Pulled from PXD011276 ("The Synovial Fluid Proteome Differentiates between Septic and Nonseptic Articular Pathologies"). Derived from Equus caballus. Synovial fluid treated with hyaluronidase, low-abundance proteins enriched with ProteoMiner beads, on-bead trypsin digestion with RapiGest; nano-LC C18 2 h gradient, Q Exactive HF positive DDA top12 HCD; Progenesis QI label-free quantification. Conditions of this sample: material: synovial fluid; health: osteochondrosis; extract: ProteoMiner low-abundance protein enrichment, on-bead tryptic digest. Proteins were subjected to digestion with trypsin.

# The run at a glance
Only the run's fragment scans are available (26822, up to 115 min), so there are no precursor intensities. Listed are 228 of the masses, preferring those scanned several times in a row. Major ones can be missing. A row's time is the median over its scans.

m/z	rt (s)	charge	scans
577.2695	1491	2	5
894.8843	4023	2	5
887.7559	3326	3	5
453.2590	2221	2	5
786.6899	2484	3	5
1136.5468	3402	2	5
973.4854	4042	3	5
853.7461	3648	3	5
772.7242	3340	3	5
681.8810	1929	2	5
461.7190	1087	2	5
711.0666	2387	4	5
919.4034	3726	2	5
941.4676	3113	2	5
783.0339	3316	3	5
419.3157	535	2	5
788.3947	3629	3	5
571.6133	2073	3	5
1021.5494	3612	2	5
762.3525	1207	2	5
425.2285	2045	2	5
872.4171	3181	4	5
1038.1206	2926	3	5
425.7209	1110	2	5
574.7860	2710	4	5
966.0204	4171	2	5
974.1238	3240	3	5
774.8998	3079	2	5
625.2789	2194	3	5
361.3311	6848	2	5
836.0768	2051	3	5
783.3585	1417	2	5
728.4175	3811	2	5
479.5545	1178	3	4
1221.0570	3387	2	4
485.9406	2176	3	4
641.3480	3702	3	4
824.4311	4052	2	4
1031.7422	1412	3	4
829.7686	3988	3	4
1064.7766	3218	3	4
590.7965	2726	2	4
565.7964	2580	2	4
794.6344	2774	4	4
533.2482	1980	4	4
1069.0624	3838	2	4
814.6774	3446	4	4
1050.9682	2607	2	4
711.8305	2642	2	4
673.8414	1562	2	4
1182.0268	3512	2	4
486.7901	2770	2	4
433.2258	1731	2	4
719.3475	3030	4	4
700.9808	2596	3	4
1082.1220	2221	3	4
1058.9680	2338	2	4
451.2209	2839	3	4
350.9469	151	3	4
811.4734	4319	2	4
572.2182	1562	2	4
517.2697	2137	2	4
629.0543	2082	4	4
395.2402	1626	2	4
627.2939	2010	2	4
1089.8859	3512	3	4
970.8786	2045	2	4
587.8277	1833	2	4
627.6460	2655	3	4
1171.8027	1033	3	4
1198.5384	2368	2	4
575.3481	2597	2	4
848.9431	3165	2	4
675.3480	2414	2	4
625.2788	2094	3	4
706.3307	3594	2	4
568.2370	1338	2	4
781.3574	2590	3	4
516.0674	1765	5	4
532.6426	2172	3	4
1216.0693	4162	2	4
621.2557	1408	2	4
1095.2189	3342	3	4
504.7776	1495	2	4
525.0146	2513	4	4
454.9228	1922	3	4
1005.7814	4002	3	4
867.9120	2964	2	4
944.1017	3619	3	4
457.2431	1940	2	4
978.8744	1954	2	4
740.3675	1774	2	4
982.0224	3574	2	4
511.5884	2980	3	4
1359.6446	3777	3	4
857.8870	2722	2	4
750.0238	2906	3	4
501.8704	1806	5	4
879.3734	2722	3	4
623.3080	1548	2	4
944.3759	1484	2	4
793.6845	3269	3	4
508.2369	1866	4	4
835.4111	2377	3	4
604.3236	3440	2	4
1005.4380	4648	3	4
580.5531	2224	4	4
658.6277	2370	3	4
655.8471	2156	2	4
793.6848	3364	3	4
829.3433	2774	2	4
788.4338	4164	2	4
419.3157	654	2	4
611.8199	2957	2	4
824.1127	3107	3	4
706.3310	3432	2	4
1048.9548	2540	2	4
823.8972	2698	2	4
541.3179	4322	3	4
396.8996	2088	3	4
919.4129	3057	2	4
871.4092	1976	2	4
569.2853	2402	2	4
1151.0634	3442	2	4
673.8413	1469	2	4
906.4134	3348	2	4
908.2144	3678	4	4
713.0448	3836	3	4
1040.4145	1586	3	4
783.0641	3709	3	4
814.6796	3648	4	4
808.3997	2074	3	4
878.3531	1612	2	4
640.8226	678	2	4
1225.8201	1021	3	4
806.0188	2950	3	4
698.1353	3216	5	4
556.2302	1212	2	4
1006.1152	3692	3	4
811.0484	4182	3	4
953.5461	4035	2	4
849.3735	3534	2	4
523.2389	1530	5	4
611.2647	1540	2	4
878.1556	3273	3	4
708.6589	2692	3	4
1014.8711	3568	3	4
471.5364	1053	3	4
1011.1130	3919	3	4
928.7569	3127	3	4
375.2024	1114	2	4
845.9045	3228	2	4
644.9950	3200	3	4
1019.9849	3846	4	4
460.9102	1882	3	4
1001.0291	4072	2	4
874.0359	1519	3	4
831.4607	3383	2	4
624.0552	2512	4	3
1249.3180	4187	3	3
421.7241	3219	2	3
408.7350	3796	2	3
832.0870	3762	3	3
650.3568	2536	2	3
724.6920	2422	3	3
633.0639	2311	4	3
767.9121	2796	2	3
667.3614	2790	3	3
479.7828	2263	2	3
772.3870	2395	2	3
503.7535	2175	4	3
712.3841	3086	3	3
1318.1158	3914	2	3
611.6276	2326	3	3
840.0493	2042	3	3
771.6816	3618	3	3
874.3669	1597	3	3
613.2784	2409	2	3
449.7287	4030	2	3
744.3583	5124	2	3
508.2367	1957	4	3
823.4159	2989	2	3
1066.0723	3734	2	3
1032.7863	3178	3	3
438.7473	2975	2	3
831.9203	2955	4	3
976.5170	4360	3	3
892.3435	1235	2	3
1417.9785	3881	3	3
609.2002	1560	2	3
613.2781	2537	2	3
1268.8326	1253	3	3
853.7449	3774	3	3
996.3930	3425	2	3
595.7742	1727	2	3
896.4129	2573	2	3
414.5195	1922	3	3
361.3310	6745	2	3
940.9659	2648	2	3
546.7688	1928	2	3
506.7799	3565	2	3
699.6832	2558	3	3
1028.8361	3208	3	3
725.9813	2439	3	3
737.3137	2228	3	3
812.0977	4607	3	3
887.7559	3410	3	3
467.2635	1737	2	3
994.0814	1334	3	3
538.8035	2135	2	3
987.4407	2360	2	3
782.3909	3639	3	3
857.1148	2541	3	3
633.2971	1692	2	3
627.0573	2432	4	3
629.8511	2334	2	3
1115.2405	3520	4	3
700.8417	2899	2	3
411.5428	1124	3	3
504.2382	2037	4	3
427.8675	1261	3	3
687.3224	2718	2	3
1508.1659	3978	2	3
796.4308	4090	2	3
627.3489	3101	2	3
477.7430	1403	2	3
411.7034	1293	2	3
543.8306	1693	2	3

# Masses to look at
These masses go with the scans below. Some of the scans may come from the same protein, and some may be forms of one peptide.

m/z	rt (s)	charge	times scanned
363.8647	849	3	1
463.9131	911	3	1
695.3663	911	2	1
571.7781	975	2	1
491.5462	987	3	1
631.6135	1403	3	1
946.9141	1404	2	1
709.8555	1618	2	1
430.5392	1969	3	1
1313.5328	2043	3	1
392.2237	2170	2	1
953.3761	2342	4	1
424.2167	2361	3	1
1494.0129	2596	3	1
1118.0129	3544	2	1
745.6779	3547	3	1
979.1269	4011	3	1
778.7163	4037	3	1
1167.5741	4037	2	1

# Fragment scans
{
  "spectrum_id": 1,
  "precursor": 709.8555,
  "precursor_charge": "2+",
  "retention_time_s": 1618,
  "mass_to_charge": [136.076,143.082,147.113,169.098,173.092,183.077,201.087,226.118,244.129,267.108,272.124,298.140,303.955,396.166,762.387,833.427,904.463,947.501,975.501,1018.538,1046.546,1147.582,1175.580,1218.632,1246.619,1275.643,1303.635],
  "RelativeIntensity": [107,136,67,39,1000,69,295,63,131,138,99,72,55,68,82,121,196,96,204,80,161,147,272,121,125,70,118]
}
Proposed peptides: {"GGPPRPAEAAAAEAGP": "99%"}
Source protein: HHIP like 2 (HHIPL2, F6TAH8)
Labelled peaks: 173.092: y2; 244.129: y3; 762.387: b8; 833.427: b9; 904.463: b10; 975.501: b11; 1046.546: b12; 1175.580: b13; 1246.619: b14; 1303.635: b15; 226.118: y3-H2O; 947.501: a11; 1018.538: a12; 1147.582: a13; 1275.643: a15; 143.082: AA internal; 169.098: PA internal; 183.077: AE-H2O internal; 201.087: AE internal; 272.124: AEA internal; 298.140: PAE internal

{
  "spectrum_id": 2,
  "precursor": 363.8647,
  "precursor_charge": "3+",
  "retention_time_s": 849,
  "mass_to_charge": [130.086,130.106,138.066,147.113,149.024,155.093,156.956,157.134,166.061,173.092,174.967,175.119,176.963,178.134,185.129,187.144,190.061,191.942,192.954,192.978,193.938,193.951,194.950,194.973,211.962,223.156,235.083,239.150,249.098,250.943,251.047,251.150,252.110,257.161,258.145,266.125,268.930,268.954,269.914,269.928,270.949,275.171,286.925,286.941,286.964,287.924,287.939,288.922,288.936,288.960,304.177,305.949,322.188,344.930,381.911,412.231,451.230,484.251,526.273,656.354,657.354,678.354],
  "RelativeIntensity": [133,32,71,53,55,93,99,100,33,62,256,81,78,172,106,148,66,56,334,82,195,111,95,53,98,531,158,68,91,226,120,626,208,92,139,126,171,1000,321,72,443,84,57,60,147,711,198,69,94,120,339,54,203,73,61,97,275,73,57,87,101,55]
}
Proposed peptides: {"HLAELNHQK": "99%"}
Source protein: Prosaposin (PSAP, F6YQM5)
Labelled peaks: 147.113: y1; 275.171: y2; 412.231: y3; 526.273: y4; 251.150: b2; 322.188: b3; 451.230: b4; 678.354: b6; 130.086: y1-NH3; 257.161: y2-H2O; 258.145: y2-NH3; 304.177: b3-H2O; 223.156: a2

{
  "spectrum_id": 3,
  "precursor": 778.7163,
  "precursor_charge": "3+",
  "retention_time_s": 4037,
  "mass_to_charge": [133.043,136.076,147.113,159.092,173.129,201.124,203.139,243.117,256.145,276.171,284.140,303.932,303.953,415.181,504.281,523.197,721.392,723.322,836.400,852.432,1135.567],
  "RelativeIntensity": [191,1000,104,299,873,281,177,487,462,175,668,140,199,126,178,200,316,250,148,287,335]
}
Proposed peptides: {"TVC[Carbamidomethyl]SFQIYTVPWMGTMSVVK": "90%"}
Source protein: Cystatin C (CST3, A0A3Q2I5T2)
Labelled peaks: 147.113: y1; 173.129: y3++; 721.392: y7; 852.432: y8; 1135.567: y10; 201.124: b2; 836.400: b7; 256.145: PW-CO internal; 284.140: PW internal; 415.181: PWM internal; 523.197: C[Carbamidomethyl]SFQ internal; 133.043: imm. C(cam); 136.076: imm. Y; 159.092: imm. W

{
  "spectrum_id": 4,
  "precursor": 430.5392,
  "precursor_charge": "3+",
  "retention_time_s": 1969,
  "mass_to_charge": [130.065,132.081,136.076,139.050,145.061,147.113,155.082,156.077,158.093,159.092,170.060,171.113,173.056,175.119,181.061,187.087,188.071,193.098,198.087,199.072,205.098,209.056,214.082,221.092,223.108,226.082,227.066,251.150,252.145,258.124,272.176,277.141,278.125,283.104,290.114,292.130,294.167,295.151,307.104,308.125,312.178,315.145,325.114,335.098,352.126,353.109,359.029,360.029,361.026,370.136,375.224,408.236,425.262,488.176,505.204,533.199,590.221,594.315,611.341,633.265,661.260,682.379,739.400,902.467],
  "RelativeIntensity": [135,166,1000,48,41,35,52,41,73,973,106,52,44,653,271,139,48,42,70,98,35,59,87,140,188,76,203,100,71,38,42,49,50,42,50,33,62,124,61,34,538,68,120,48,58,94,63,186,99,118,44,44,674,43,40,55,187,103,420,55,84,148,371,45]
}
Proposed peptides: {"QDGSYGAWLHR": "99%"}
Source protein: C4a anaphylatoxin (LOC100059239, A0A9L0R7H5)
Labelled peaks: 175.119: y1; 312.178: y2; 425.262: y3; 611.341: y4; 682.379: y5; 739.400: y6; 902.467: y7; 158.093: y1-NH3; 294.167: y2-H2O; 295.151: y2-NH3; 408.236: y3-NH3; 594.315: y4-NH3; 226.082: b2-H2O; 227.066: b2-NH3; 283.104: b3-H2O; 370.136: b4-H2O; 533.199: b5-H2O; 590.221: b6-H2O; 661.260: b7-H2O; 145.061: GS internal; 173.056: DG internal; 193.098: YG-CO internal; 221.092: YG internal; 251.150: LH internal; 258.124: AW internal; 290.114: GSY-H2O internal; 292.130: YGA internal; 308.125: GSY internal; 315.145: GAW internal; 136.076: imm. Y; 159.092: imm. W

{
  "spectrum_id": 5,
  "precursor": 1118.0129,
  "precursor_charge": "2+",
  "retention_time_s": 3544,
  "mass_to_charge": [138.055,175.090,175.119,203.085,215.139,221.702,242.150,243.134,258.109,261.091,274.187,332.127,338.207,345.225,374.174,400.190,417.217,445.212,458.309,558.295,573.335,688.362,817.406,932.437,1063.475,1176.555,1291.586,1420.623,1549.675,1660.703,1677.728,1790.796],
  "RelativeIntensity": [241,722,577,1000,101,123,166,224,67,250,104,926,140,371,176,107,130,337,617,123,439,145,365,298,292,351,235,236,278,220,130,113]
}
Proposed peptides: {"AMELLQEEDLMDEDDIAVR": "99%"}
Source protein: C4a anaphylatoxin (LOC100059239, A0A9L0R7H5)
Labelled peaks: 175.119: y1; 274.187: y2; 345.225: y3; 458.309: y4; 573.335: y5; 688.362: y6; 817.406: y7; 932.437: y8; 1063.475: y9; 1176.555: y10; 1291.586: y11; 1420.623: y12; 1549.675: y13; 1677.728: y14; 203.085: b2; 332.127: b3; 445.212: b4; 558.295: b5; 1660.703: y14-NH3; 175.090: a2; 417.217: a4; 215.139: EL-CO internal; 242.150: LQ internal; 243.134: EL internal; 258.109: QE internal; 261.091: ME internal; 374.174: MEL internal

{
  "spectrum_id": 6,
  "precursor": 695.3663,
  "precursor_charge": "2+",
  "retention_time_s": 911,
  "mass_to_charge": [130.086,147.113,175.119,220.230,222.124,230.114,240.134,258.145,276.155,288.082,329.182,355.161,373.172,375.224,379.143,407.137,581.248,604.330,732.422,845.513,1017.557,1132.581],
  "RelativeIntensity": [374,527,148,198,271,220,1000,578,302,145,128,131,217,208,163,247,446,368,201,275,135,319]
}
Proposed peptides: {"EKDGDLKTQVEK": "99%"}
Source protein: C-type lectin domain family 3 member A (CLEC3A, F7CAX0)
Labelled peaks: 147.113: y1; 276.155: y2; 375.224: y3; 604.330: y5; 732.422: y6; 845.513: y7; 1017.557: y9; 1132.581: y10; 258.145: b2; 373.172: b3; 130.086: y1-NH3; 240.134: b2-H2O; 355.161: b3-H2O; 230.114: TQ internal; 288.082: DGD internal; 329.182: TQV internal

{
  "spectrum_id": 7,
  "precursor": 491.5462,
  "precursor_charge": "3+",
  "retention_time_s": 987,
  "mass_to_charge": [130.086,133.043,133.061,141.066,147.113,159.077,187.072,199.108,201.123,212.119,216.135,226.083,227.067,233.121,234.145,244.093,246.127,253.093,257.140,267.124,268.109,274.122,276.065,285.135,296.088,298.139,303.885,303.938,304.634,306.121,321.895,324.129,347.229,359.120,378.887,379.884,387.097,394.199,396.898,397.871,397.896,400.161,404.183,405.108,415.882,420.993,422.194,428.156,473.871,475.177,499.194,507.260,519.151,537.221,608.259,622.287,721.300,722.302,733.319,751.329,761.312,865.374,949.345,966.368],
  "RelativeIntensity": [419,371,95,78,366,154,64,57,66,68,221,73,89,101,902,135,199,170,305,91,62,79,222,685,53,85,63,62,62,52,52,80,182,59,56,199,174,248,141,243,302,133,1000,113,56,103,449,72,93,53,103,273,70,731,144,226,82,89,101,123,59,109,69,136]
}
Proposed peptides: {"HFHDANEDC[Carbamidomethyl]ISK": "99%"}
Source protein: C-type lectin domain family 3 member A (CLEC3A, F7CAX0)
Labelled peaks: 147.113: y1; 234.145: y2; 347.229: y3; 507.260: y4; 622.287: y5; 751.329: y6; 865.374: y7; 285.135: b2; 422.194: b3; 537.221: b4; 608.259: b5; 304.634: b5++; 722.302: b6; 966.368: b8; 130.086: y1-NH3; 216.135: y2-H2O; 733.319: y6-H2O; 267.124: b2-H2O; 404.183: b3-H2O; 949.345: b8-NH3; 475.177: b8-NH3++; 257.140: a2; 394.199: a3; 159.077: DA-CO internal; 187.072: DA internal; 201.123: IS internal; 226.083: NE-H2O internal; 244.093: NE internal; 246.127: C[Carbamidomethyl]I-CO internal; 253.093: HD internal; 274.122: C[Carbamidomethyl]I internal; 276.065: DC[Carbamidomethyl] internal; 324.129: HDA internal; 359.120: NED internal; 387.097: EDC[Carbamidomethyl]-H2O internal; 400.161: FHD internal; 405.108: EDC[Carbamidomethyl] internal; 519.151: NEDC[Carbamidomethyl] internal; 133.043: imm. C(cam)

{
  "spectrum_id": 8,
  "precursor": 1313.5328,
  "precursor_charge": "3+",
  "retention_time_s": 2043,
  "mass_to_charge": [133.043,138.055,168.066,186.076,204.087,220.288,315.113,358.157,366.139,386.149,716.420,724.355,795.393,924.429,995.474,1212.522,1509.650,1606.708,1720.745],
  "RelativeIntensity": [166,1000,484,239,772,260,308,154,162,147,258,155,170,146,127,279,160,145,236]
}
Proposed peptides: {"C[Carbamidomethyl]PGC[Carbamidomethyl]GQGVQAGC[Carbamidomethyl]PGAC[Carbamidomethyl]VEEEDGGPPAEGC[Carbamidomethyl]AEAGGC[Carbamidomethyl]FRK": "60%", "another sequence or form": "40%"}
Source protein: Insulin-like growth factor-binding protein 6 (IGFBP6, A0A9L0RQ35), if the peptide is right
Labelled peaks: 724.355: y6; 795.393: y7; 924.429: y8; 995.474: y9; 1212.522: y11; 1509.650: y14; 1606.708: y15; 1720.745: y17; 315.113: b3; 133.043: a1; 386.149: AGC[Carbamidomethyl]P internal

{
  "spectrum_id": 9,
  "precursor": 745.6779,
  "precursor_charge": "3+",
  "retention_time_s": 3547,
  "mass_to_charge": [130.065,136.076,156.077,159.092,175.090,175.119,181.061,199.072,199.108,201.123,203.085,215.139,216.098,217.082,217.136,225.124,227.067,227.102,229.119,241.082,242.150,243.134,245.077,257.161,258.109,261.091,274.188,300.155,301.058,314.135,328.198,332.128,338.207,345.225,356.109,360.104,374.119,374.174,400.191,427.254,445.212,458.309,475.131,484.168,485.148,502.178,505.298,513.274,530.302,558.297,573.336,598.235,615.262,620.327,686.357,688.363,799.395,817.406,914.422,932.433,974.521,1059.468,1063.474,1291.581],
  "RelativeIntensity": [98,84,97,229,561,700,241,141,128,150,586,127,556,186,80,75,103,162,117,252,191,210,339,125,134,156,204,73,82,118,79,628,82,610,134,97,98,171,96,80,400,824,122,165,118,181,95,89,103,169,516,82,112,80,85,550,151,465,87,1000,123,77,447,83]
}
Same neutral mass as scan 5, at another charge and at about the same time. Recurring here: scan 5's y3, y4, y5, y6, y7, y8, y9 and y11.
Proposed peptides: {"AMELLQEEDLMDEDDIAVR": "99%"}
Source protein: C4a anaphylatoxin (LOC100059239, A0A9L0R7H5)
Labelled peaks: 175.119: y1; 274.188: y2; 345.225: y3; 458.309: y4; 573.336: y5; 688.363: y6; 817.406: y7; 932.433: y8; 1063.474: y9; 1291.581: y11; 203.085: b2; 332.128: b3; 445.212: b4; 558.297: b5; 686.357: b6; 1059.468: b9; 257.161: y2-NH3; 328.198: y3-NH3; 799.395: y7-H2O; 914.422: y8-H2O; 175.090: a2; 530.302: a5; 201.123: DL-CO internal; 215.139: EL-CO internal; 217.082: ED-CO internal; 225.124: EL-H2O internal; 227.067: ED-H2O internal; 229.119: DL internal; 242.150: LQ internal; 243.134: EL internal; 245.077: ED internal; 258.109: QE internal; 261.091: ME internal; 300.155: DIA internal; 356.109: EED-H2O internal; 360.104: DED internal; 374.119: EED internal; 374.174: MEL internal; 475.131: DEDD internal; 502.178: QEED internal

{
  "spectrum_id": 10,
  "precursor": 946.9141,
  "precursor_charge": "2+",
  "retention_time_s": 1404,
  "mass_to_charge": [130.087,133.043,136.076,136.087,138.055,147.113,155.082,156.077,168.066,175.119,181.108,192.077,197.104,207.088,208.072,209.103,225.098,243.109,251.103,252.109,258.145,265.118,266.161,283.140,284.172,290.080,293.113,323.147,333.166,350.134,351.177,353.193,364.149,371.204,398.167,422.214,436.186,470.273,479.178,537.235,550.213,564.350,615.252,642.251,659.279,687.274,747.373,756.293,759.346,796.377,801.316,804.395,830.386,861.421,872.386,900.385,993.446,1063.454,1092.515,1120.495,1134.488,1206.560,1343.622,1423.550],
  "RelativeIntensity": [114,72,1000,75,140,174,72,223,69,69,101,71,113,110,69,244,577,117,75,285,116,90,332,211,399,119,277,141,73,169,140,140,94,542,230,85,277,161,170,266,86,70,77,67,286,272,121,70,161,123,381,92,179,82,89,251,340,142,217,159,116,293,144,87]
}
Proposed peptides: {"ADYEAHNVYAC[Carbamidomethyl]EVSHK": "99%"}
Source protein: Ig-like domain-containing protein (A0A3Q2LJM7)
Labelled peaks: 147.113: y1; 284.172: y2; 371.204: y3; 470.273: y4; 759.346: y6; 830.386: y7; 993.446: y8; 1092.515: y9; 1206.560: y10; 1343.622: y11; 350.134: b3; 479.178: b4; 550.213: b5; 687.274: b6; 801.316: b7; 900.385: b8; 1063.454: b9; 1134.488: b10; 1423.550: b12; 130.087: y1-NH3; 266.161: y2-H2O; 353.193: y3-H2O; 659.279: a6; 872.386: a8; 181.108: AH-CO internal; 197.104: SH-CO internal; 207.088: SH-H2O internal; 209.103: AH internal; 225.098: SH internal; 252.109: HN internal; 265.118: YE-CO internal; 290.080: C[Carbamidomethyl]E internal; 293.113: YE internal; 323.147: AHN internal; 351.177: HNV internal; 364.149: YEA internal; 422.214: AHNV internal; 133.043: imm. C(cam); 136.076: imm. Y

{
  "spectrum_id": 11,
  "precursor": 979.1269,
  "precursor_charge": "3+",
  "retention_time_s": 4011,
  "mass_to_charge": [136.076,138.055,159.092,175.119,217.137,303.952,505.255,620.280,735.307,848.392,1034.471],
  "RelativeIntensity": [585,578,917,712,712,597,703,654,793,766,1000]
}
Proposed peptides: {"MLGYSTGTAITSFGGGTGEIWLDDVAC[Carbamidomethyl]R": "60%", "another sequence or form": "40%"}
Source protein: Macrophage receptor with collagenous structure (MARCO, A0A3Q2I6Q7), if the peptide is right
Labelled peaks: 175.119: y1; 505.255: y4; 620.280: y5; 735.307: y6; 848.392: y7; 1034.471: y8; 217.137: a2; 136.076: imm. Y; 159.092: imm. W

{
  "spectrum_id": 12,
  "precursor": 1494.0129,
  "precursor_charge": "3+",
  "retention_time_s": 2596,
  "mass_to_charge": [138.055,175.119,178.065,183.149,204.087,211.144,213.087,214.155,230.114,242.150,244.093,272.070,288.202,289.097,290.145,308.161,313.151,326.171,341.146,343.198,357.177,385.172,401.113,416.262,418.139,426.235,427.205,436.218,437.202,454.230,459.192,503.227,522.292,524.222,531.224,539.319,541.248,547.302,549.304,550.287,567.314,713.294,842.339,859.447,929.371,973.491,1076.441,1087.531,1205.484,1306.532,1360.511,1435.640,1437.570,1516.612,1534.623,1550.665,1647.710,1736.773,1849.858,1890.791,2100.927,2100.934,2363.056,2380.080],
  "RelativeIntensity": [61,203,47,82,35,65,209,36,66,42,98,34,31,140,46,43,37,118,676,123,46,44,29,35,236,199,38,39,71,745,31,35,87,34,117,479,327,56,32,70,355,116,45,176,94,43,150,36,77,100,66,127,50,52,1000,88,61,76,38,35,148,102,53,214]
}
Proposed peptides: {"DQPLSMIFSYC[Carbamidomethyl]SHGDLHEFLVMRSPHSDVGSTDDDRTVK at M+1": "35%", "GTAQTYRVDLNTLRGYYNQSEAGSHTLQEMYGC[Carbamidomethyl]DVGPDGR": "5%", "another sequence or form": "60%"}
Source protein: Receptor tyrosine kinase like orphan receptor 2 (ROR2, A0A9L0R1D1), if the peptide is right
Labelled peaks, assuming the first: 244.093: b2; 341.146: b3; 454.230: b4; 436.218: b4-H2O; 437.202: b4-NH3; 313.151: a3; 426.235: a4

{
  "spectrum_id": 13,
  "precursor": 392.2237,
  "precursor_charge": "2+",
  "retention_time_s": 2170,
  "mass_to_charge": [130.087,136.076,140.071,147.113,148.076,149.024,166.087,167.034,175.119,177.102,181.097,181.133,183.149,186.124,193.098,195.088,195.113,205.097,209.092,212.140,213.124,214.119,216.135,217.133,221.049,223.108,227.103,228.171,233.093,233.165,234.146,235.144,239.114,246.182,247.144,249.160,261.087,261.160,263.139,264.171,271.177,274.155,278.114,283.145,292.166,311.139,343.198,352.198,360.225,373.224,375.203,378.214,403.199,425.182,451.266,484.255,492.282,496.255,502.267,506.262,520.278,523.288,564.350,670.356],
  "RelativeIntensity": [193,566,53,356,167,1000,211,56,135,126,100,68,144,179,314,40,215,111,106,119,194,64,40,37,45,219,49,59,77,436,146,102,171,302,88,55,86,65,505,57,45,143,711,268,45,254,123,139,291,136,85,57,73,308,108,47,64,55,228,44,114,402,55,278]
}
Proposed peptides: not identified

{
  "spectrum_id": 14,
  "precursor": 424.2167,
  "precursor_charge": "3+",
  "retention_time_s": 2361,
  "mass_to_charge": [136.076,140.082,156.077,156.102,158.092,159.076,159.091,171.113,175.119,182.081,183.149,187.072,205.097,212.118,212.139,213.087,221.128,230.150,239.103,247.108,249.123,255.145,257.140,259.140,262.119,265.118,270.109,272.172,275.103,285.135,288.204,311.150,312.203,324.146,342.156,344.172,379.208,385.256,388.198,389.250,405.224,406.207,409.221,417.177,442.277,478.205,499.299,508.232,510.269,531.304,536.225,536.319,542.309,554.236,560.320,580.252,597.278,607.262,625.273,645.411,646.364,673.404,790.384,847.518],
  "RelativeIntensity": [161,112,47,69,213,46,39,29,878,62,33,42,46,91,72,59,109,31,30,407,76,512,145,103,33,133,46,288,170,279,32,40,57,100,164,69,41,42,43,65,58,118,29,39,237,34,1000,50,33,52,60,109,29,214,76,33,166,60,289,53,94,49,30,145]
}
Proposed peptides: {"HFGPDAFGGLPR": "99%"}
Source protein: Carboxypeptidase N subunit 2 (CPN2, A0A9L0SFU2)
Labelled peaks: 175.119: y1; 272.172: y2; 385.256: y3; 442.277: y4; 499.299: y5; 646.364: y6; 285.135: b2; 342.156: b3; 554.236: b5; 625.273: b6; 158.092: y1-NH3; 255.145: y2-NH3; 324.146: b3-H2O; 536.225: b5-H2O; 607.262: b6-H2O; 257.140: a2; 597.278: a6; 159.076: DA-CO internal; 171.113: GL internal; 187.072: DA internal; 205.097: FG internal; 213.087: PD internal; 262.119: FGG internal; 270.109: GPD internal; 417.177: FGPD internal

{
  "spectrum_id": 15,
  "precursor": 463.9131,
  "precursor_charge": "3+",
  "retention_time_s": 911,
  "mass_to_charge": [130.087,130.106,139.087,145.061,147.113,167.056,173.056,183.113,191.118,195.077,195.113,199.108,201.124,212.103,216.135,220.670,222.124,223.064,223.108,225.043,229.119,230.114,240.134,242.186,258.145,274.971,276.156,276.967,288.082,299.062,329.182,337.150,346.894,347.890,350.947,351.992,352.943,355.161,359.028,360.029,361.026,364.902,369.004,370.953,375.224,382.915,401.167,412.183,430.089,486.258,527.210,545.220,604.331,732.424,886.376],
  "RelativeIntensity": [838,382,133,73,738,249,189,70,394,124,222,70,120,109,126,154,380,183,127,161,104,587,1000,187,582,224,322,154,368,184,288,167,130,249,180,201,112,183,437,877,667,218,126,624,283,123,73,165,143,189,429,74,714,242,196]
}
Same neutral mass as scan 6, at another charge and at about the same time. Shared peaks include that scan's b2, y1, y2, y3, y5 and y6.
Proposed peptides: {"EKDGDLKTQVEK": "99%"}
Source protein: C-type lectin domain family 3 member A (CLEC3A, F7CAX0)
Labelled peaks: 147.113: y1; 276.156: y2; 375.224: y3; 604.331: y5; 732.424: y6; 258.145: b2; 545.220: b5; 130.087: y1-NH3; 486.258: y4-NH3; 240.134: b2-H2O; 355.161: b3-H2O; 412.183: b4-H2O; 527.210: b5-H2O; 288.082: DGD internal; 329.182: TQV internal; 401.167: DGDL internal

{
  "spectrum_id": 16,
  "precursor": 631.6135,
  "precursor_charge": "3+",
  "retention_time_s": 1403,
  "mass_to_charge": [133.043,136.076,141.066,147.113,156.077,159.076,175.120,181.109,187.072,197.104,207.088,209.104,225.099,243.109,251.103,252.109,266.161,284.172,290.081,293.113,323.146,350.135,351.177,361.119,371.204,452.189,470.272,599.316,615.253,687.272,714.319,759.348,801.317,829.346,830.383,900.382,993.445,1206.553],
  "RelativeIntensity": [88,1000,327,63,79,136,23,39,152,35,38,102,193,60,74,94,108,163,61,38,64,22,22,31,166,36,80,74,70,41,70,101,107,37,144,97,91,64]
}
Same neutral mass as scan 10, in a different charge state and at about the same time. Recurring here: scan 10's y1, y2, y3, y4, y6, y7, y8 and y10.
Proposed peptides: {"ADYEAHNVYAC[Carbamidomethyl]EVSHK": "99%"}
Source protein: Ig-like domain-containing protein (A0A3Q2LJM7)
Labelled peaks: 147.113: y1; 284.172: y2; 371.204: y3; 470.272: y4; 599.316: y5; 759.348: y6; 830.383: y7; 993.445: y8; 1206.553: y10; 187.072: b2; 350.135: b3; 687.272: b6; 801.317: b7; 900.382: b8; 266.161: y2-H2O; 159.076: a2; 181.109: AH-CO internal; 197.104: SH-CO internal; 207.088: SH-H2O internal; 209.104: AH internal; 225.099: SH internal; 252.109: HN internal; 290.081: C[Carbamidomethyl]E internal; 293.113: YE internal; 323.146: AHN internal; 351.177: HNV internal; 361.119: AC[Carbamidomethyl]E internal; 452.189: EAHN internal; 133.043: imm. C(cam); 136.076: imm. Y

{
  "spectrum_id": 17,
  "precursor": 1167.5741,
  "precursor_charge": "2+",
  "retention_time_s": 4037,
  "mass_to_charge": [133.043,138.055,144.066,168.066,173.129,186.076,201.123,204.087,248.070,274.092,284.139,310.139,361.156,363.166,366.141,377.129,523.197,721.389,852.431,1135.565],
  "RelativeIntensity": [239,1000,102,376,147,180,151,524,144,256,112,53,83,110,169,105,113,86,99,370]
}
The same neutral mass as scan 3, in a different charge state and at about the same time. Recurring here: scan 3's b2, y7, y8 and y10.
Proposed peptides: {"TVC[Carbamidomethyl]SFQIYTVPWMGTMSVVK": "90%"}
Source protein: Cystatin C (CST3, A0A3Q2I5T2)
Labelled peaks: 721.389: y7; 852.431: y8; 1135.565: y10; 201.123: b2; 361.156: b3; 173.129: a2; 363.166: SFQ internal; 523.197: C[Carbamidomethyl]SFQ internal; 133.043: imm. C(cam)

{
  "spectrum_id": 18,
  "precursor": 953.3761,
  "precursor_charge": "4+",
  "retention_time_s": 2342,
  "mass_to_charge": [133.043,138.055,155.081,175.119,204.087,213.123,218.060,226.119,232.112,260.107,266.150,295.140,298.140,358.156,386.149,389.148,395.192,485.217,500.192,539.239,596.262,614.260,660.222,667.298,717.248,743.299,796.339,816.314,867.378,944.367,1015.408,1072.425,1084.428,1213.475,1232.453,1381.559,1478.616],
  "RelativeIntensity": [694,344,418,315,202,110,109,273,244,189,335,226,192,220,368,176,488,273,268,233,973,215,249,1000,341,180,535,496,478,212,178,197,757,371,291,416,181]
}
Proposed peptides: {"C[Carbamidomethyl]PGC[Carbamidomethyl]GQGVQAGC[Carbamidomethyl]PGAC[Carbamidomethyl]VEEEDGGPPAEGC[Carbamidomethyl]AEAGGC[Carbamidomethyl]FR": "90%"}
Source protein: Insulin-like growth factor-binding protein 6 (IGFBP6, A0A9L0RQ35)
Labelled peaks: 175.119: y1; 539.239: y4; 596.262: y5; 667.298: y6; 796.339: y7; 867.378: y8; 1084.428: y10; 1213.475: y11; 1381.559: y13; 1478.616: y14; 660.222: b6; 717.248: b7; 816.314: b8; 944.367: b9; 1015.408: b10; 1072.425: b11; 1232.453: b12; 133.043: a1; 155.081: PG internal; 218.060: GC[Carbamidomethyl] internal; 226.119: PGA internal; 232.112: C[Carbamidomethyl]V-CO internal; 260.107: C[Carbamidomethyl]V internal; 266.150: PPA internal; 298.140: PAE internal; 386.149: AGC[Carbamidomethyl]P internal; 389.148: C[Carbamidomethyl]VE internal; 395.192: PPAE internal; 485.217: PGAC[Carbamidomethyl]V internal; 500.192: PGC[Carbamidomethyl]GQ internal; 614.260: PGAC[Carbamidomethyl]VE internal

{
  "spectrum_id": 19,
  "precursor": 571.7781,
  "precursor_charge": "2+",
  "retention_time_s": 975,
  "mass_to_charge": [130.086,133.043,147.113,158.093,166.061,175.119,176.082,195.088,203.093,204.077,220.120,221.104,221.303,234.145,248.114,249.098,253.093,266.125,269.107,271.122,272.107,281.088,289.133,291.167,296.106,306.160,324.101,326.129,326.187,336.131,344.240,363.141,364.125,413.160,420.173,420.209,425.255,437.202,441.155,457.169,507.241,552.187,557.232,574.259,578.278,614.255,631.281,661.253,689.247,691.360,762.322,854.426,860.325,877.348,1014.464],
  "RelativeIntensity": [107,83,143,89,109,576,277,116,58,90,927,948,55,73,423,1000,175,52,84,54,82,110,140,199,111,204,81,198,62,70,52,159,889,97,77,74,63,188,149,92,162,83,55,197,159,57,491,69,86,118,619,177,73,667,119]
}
Proposed peptides: {"KC[Carbamidomethyl]YLASEGSK": "90%"}
Source protein: C-type lectin domain family 3 member A (CLEC3A, F7CAX0)
Labelled peaks: 147.113: y1; 234.145: y2; 291.167: y3; 420.209: y4; 507.241: y5; 578.278: y6; 691.360: y7; 854.426: y8; 1014.464: y9; 289.133: b2; 130.086: y1-NH3; 271.122: b2-H2O; 272.107: b2-NH3; 133.043: imm. C(cam)
Probable second peptide in the scan: QHDMGHMMR, charge 2, m/z 571.74; its peaks: 175.119: y1; 266.125: b2; 306.160: y2; 437.202: y3; 574.259: y4; 631.281: y5; 762.322: y6; 877.348: y7

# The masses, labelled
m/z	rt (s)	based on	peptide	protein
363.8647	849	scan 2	HLAELNHQK	PSAP
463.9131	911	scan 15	EKDGDLKTQVEK	CLEC3A
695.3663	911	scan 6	EKDGDLKTQVEK	CLEC3A
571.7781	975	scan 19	KC[Carbamidomethyl]YLASEGSK	CLEC3A
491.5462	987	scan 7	HFHDANEDC[Carbamidomethyl]ISK	CLEC3A
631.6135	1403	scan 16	ADYEAHNVYAC[Carbamidomethyl]EVSHK	Ig-like domain-containing protein (A0A3Q2LJM7)
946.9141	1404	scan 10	ADYEAHNVYAC[Carbamidomethyl]EVSHK	Ig-like domain-containing protein (A0A3Q2LJM7)
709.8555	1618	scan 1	GGPPRPAEAAAAEAGP	HHIPL2
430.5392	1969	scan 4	QDGSYGAWLHR	C4a anaphylatoxin (A0A9L0R7H5)
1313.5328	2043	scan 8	C[Carbamidomethyl]PGC[Carbamidomethyl]GQGVQAGC[Carbamidomethyl]PGAC[Carbamidomethyl]VEEEDGGPPAEGC[Carbamidomethyl]AEAGGC[Carbamidomethyl]FRK (uncertain)	IGFBP6, if the peptide is right
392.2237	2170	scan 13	unknown	-
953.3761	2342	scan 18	C[Carbamidomethyl]PGC[Carbamidomethyl]GQGVQAGC[Carbamidomethyl]PGAC[Carbamidomethyl]VEEEDGGPPAEGC[Carbamidomethyl]AEAGGC[Carbamidomethyl]FR	IGFBP6
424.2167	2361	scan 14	HFGPDAFGGLPR	CPN2
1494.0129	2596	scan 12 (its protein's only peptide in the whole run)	DQPLSMIFSYC[Carbamidomethyl]SHGDLHEFLVMRSPHSDVGSTDDDRTVK at M+1 (only a guess)	ROR2, if the peptide is right (rests on one peptide)
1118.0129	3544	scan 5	AMELLQEEDLMDEDDIAVR	C4a anaphylatoxin (A0A9L0R7H5)
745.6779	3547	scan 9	AMELLQEEDLMDEDDIAVR	C4a anaphylatoxin (A0A9L0R7H5)
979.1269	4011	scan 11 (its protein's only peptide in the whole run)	MLGYSTGTAITSFGGGTGEIWLDDVAC[Carbamidomethyl]R (uncertain)	MARCO, if the peptide is right (rests on one peptide)
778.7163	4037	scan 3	TVC[Carbamidomethyl]SFQIYTVPWMGTMSVVK	CST3
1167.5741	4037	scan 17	TVC[Carbamidomethyl]SFQIYTVPWMGTMSVVK	CST3

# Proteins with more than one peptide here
- Scans 4, 5 and 9: 2 peptides of C4a anaphylatoxin (LOC100059239, A0A9L0R7H5). These scans cover residues 757-775 and 1062-1072 of its 1744 residues.
- Scans 6, 7, 15 and 19: 3 peptides of C-type lectin domain family 3 member A (CLEC3A, F7CAX0). These scans cover residues 39-50 and 77-98 of its 196 residues.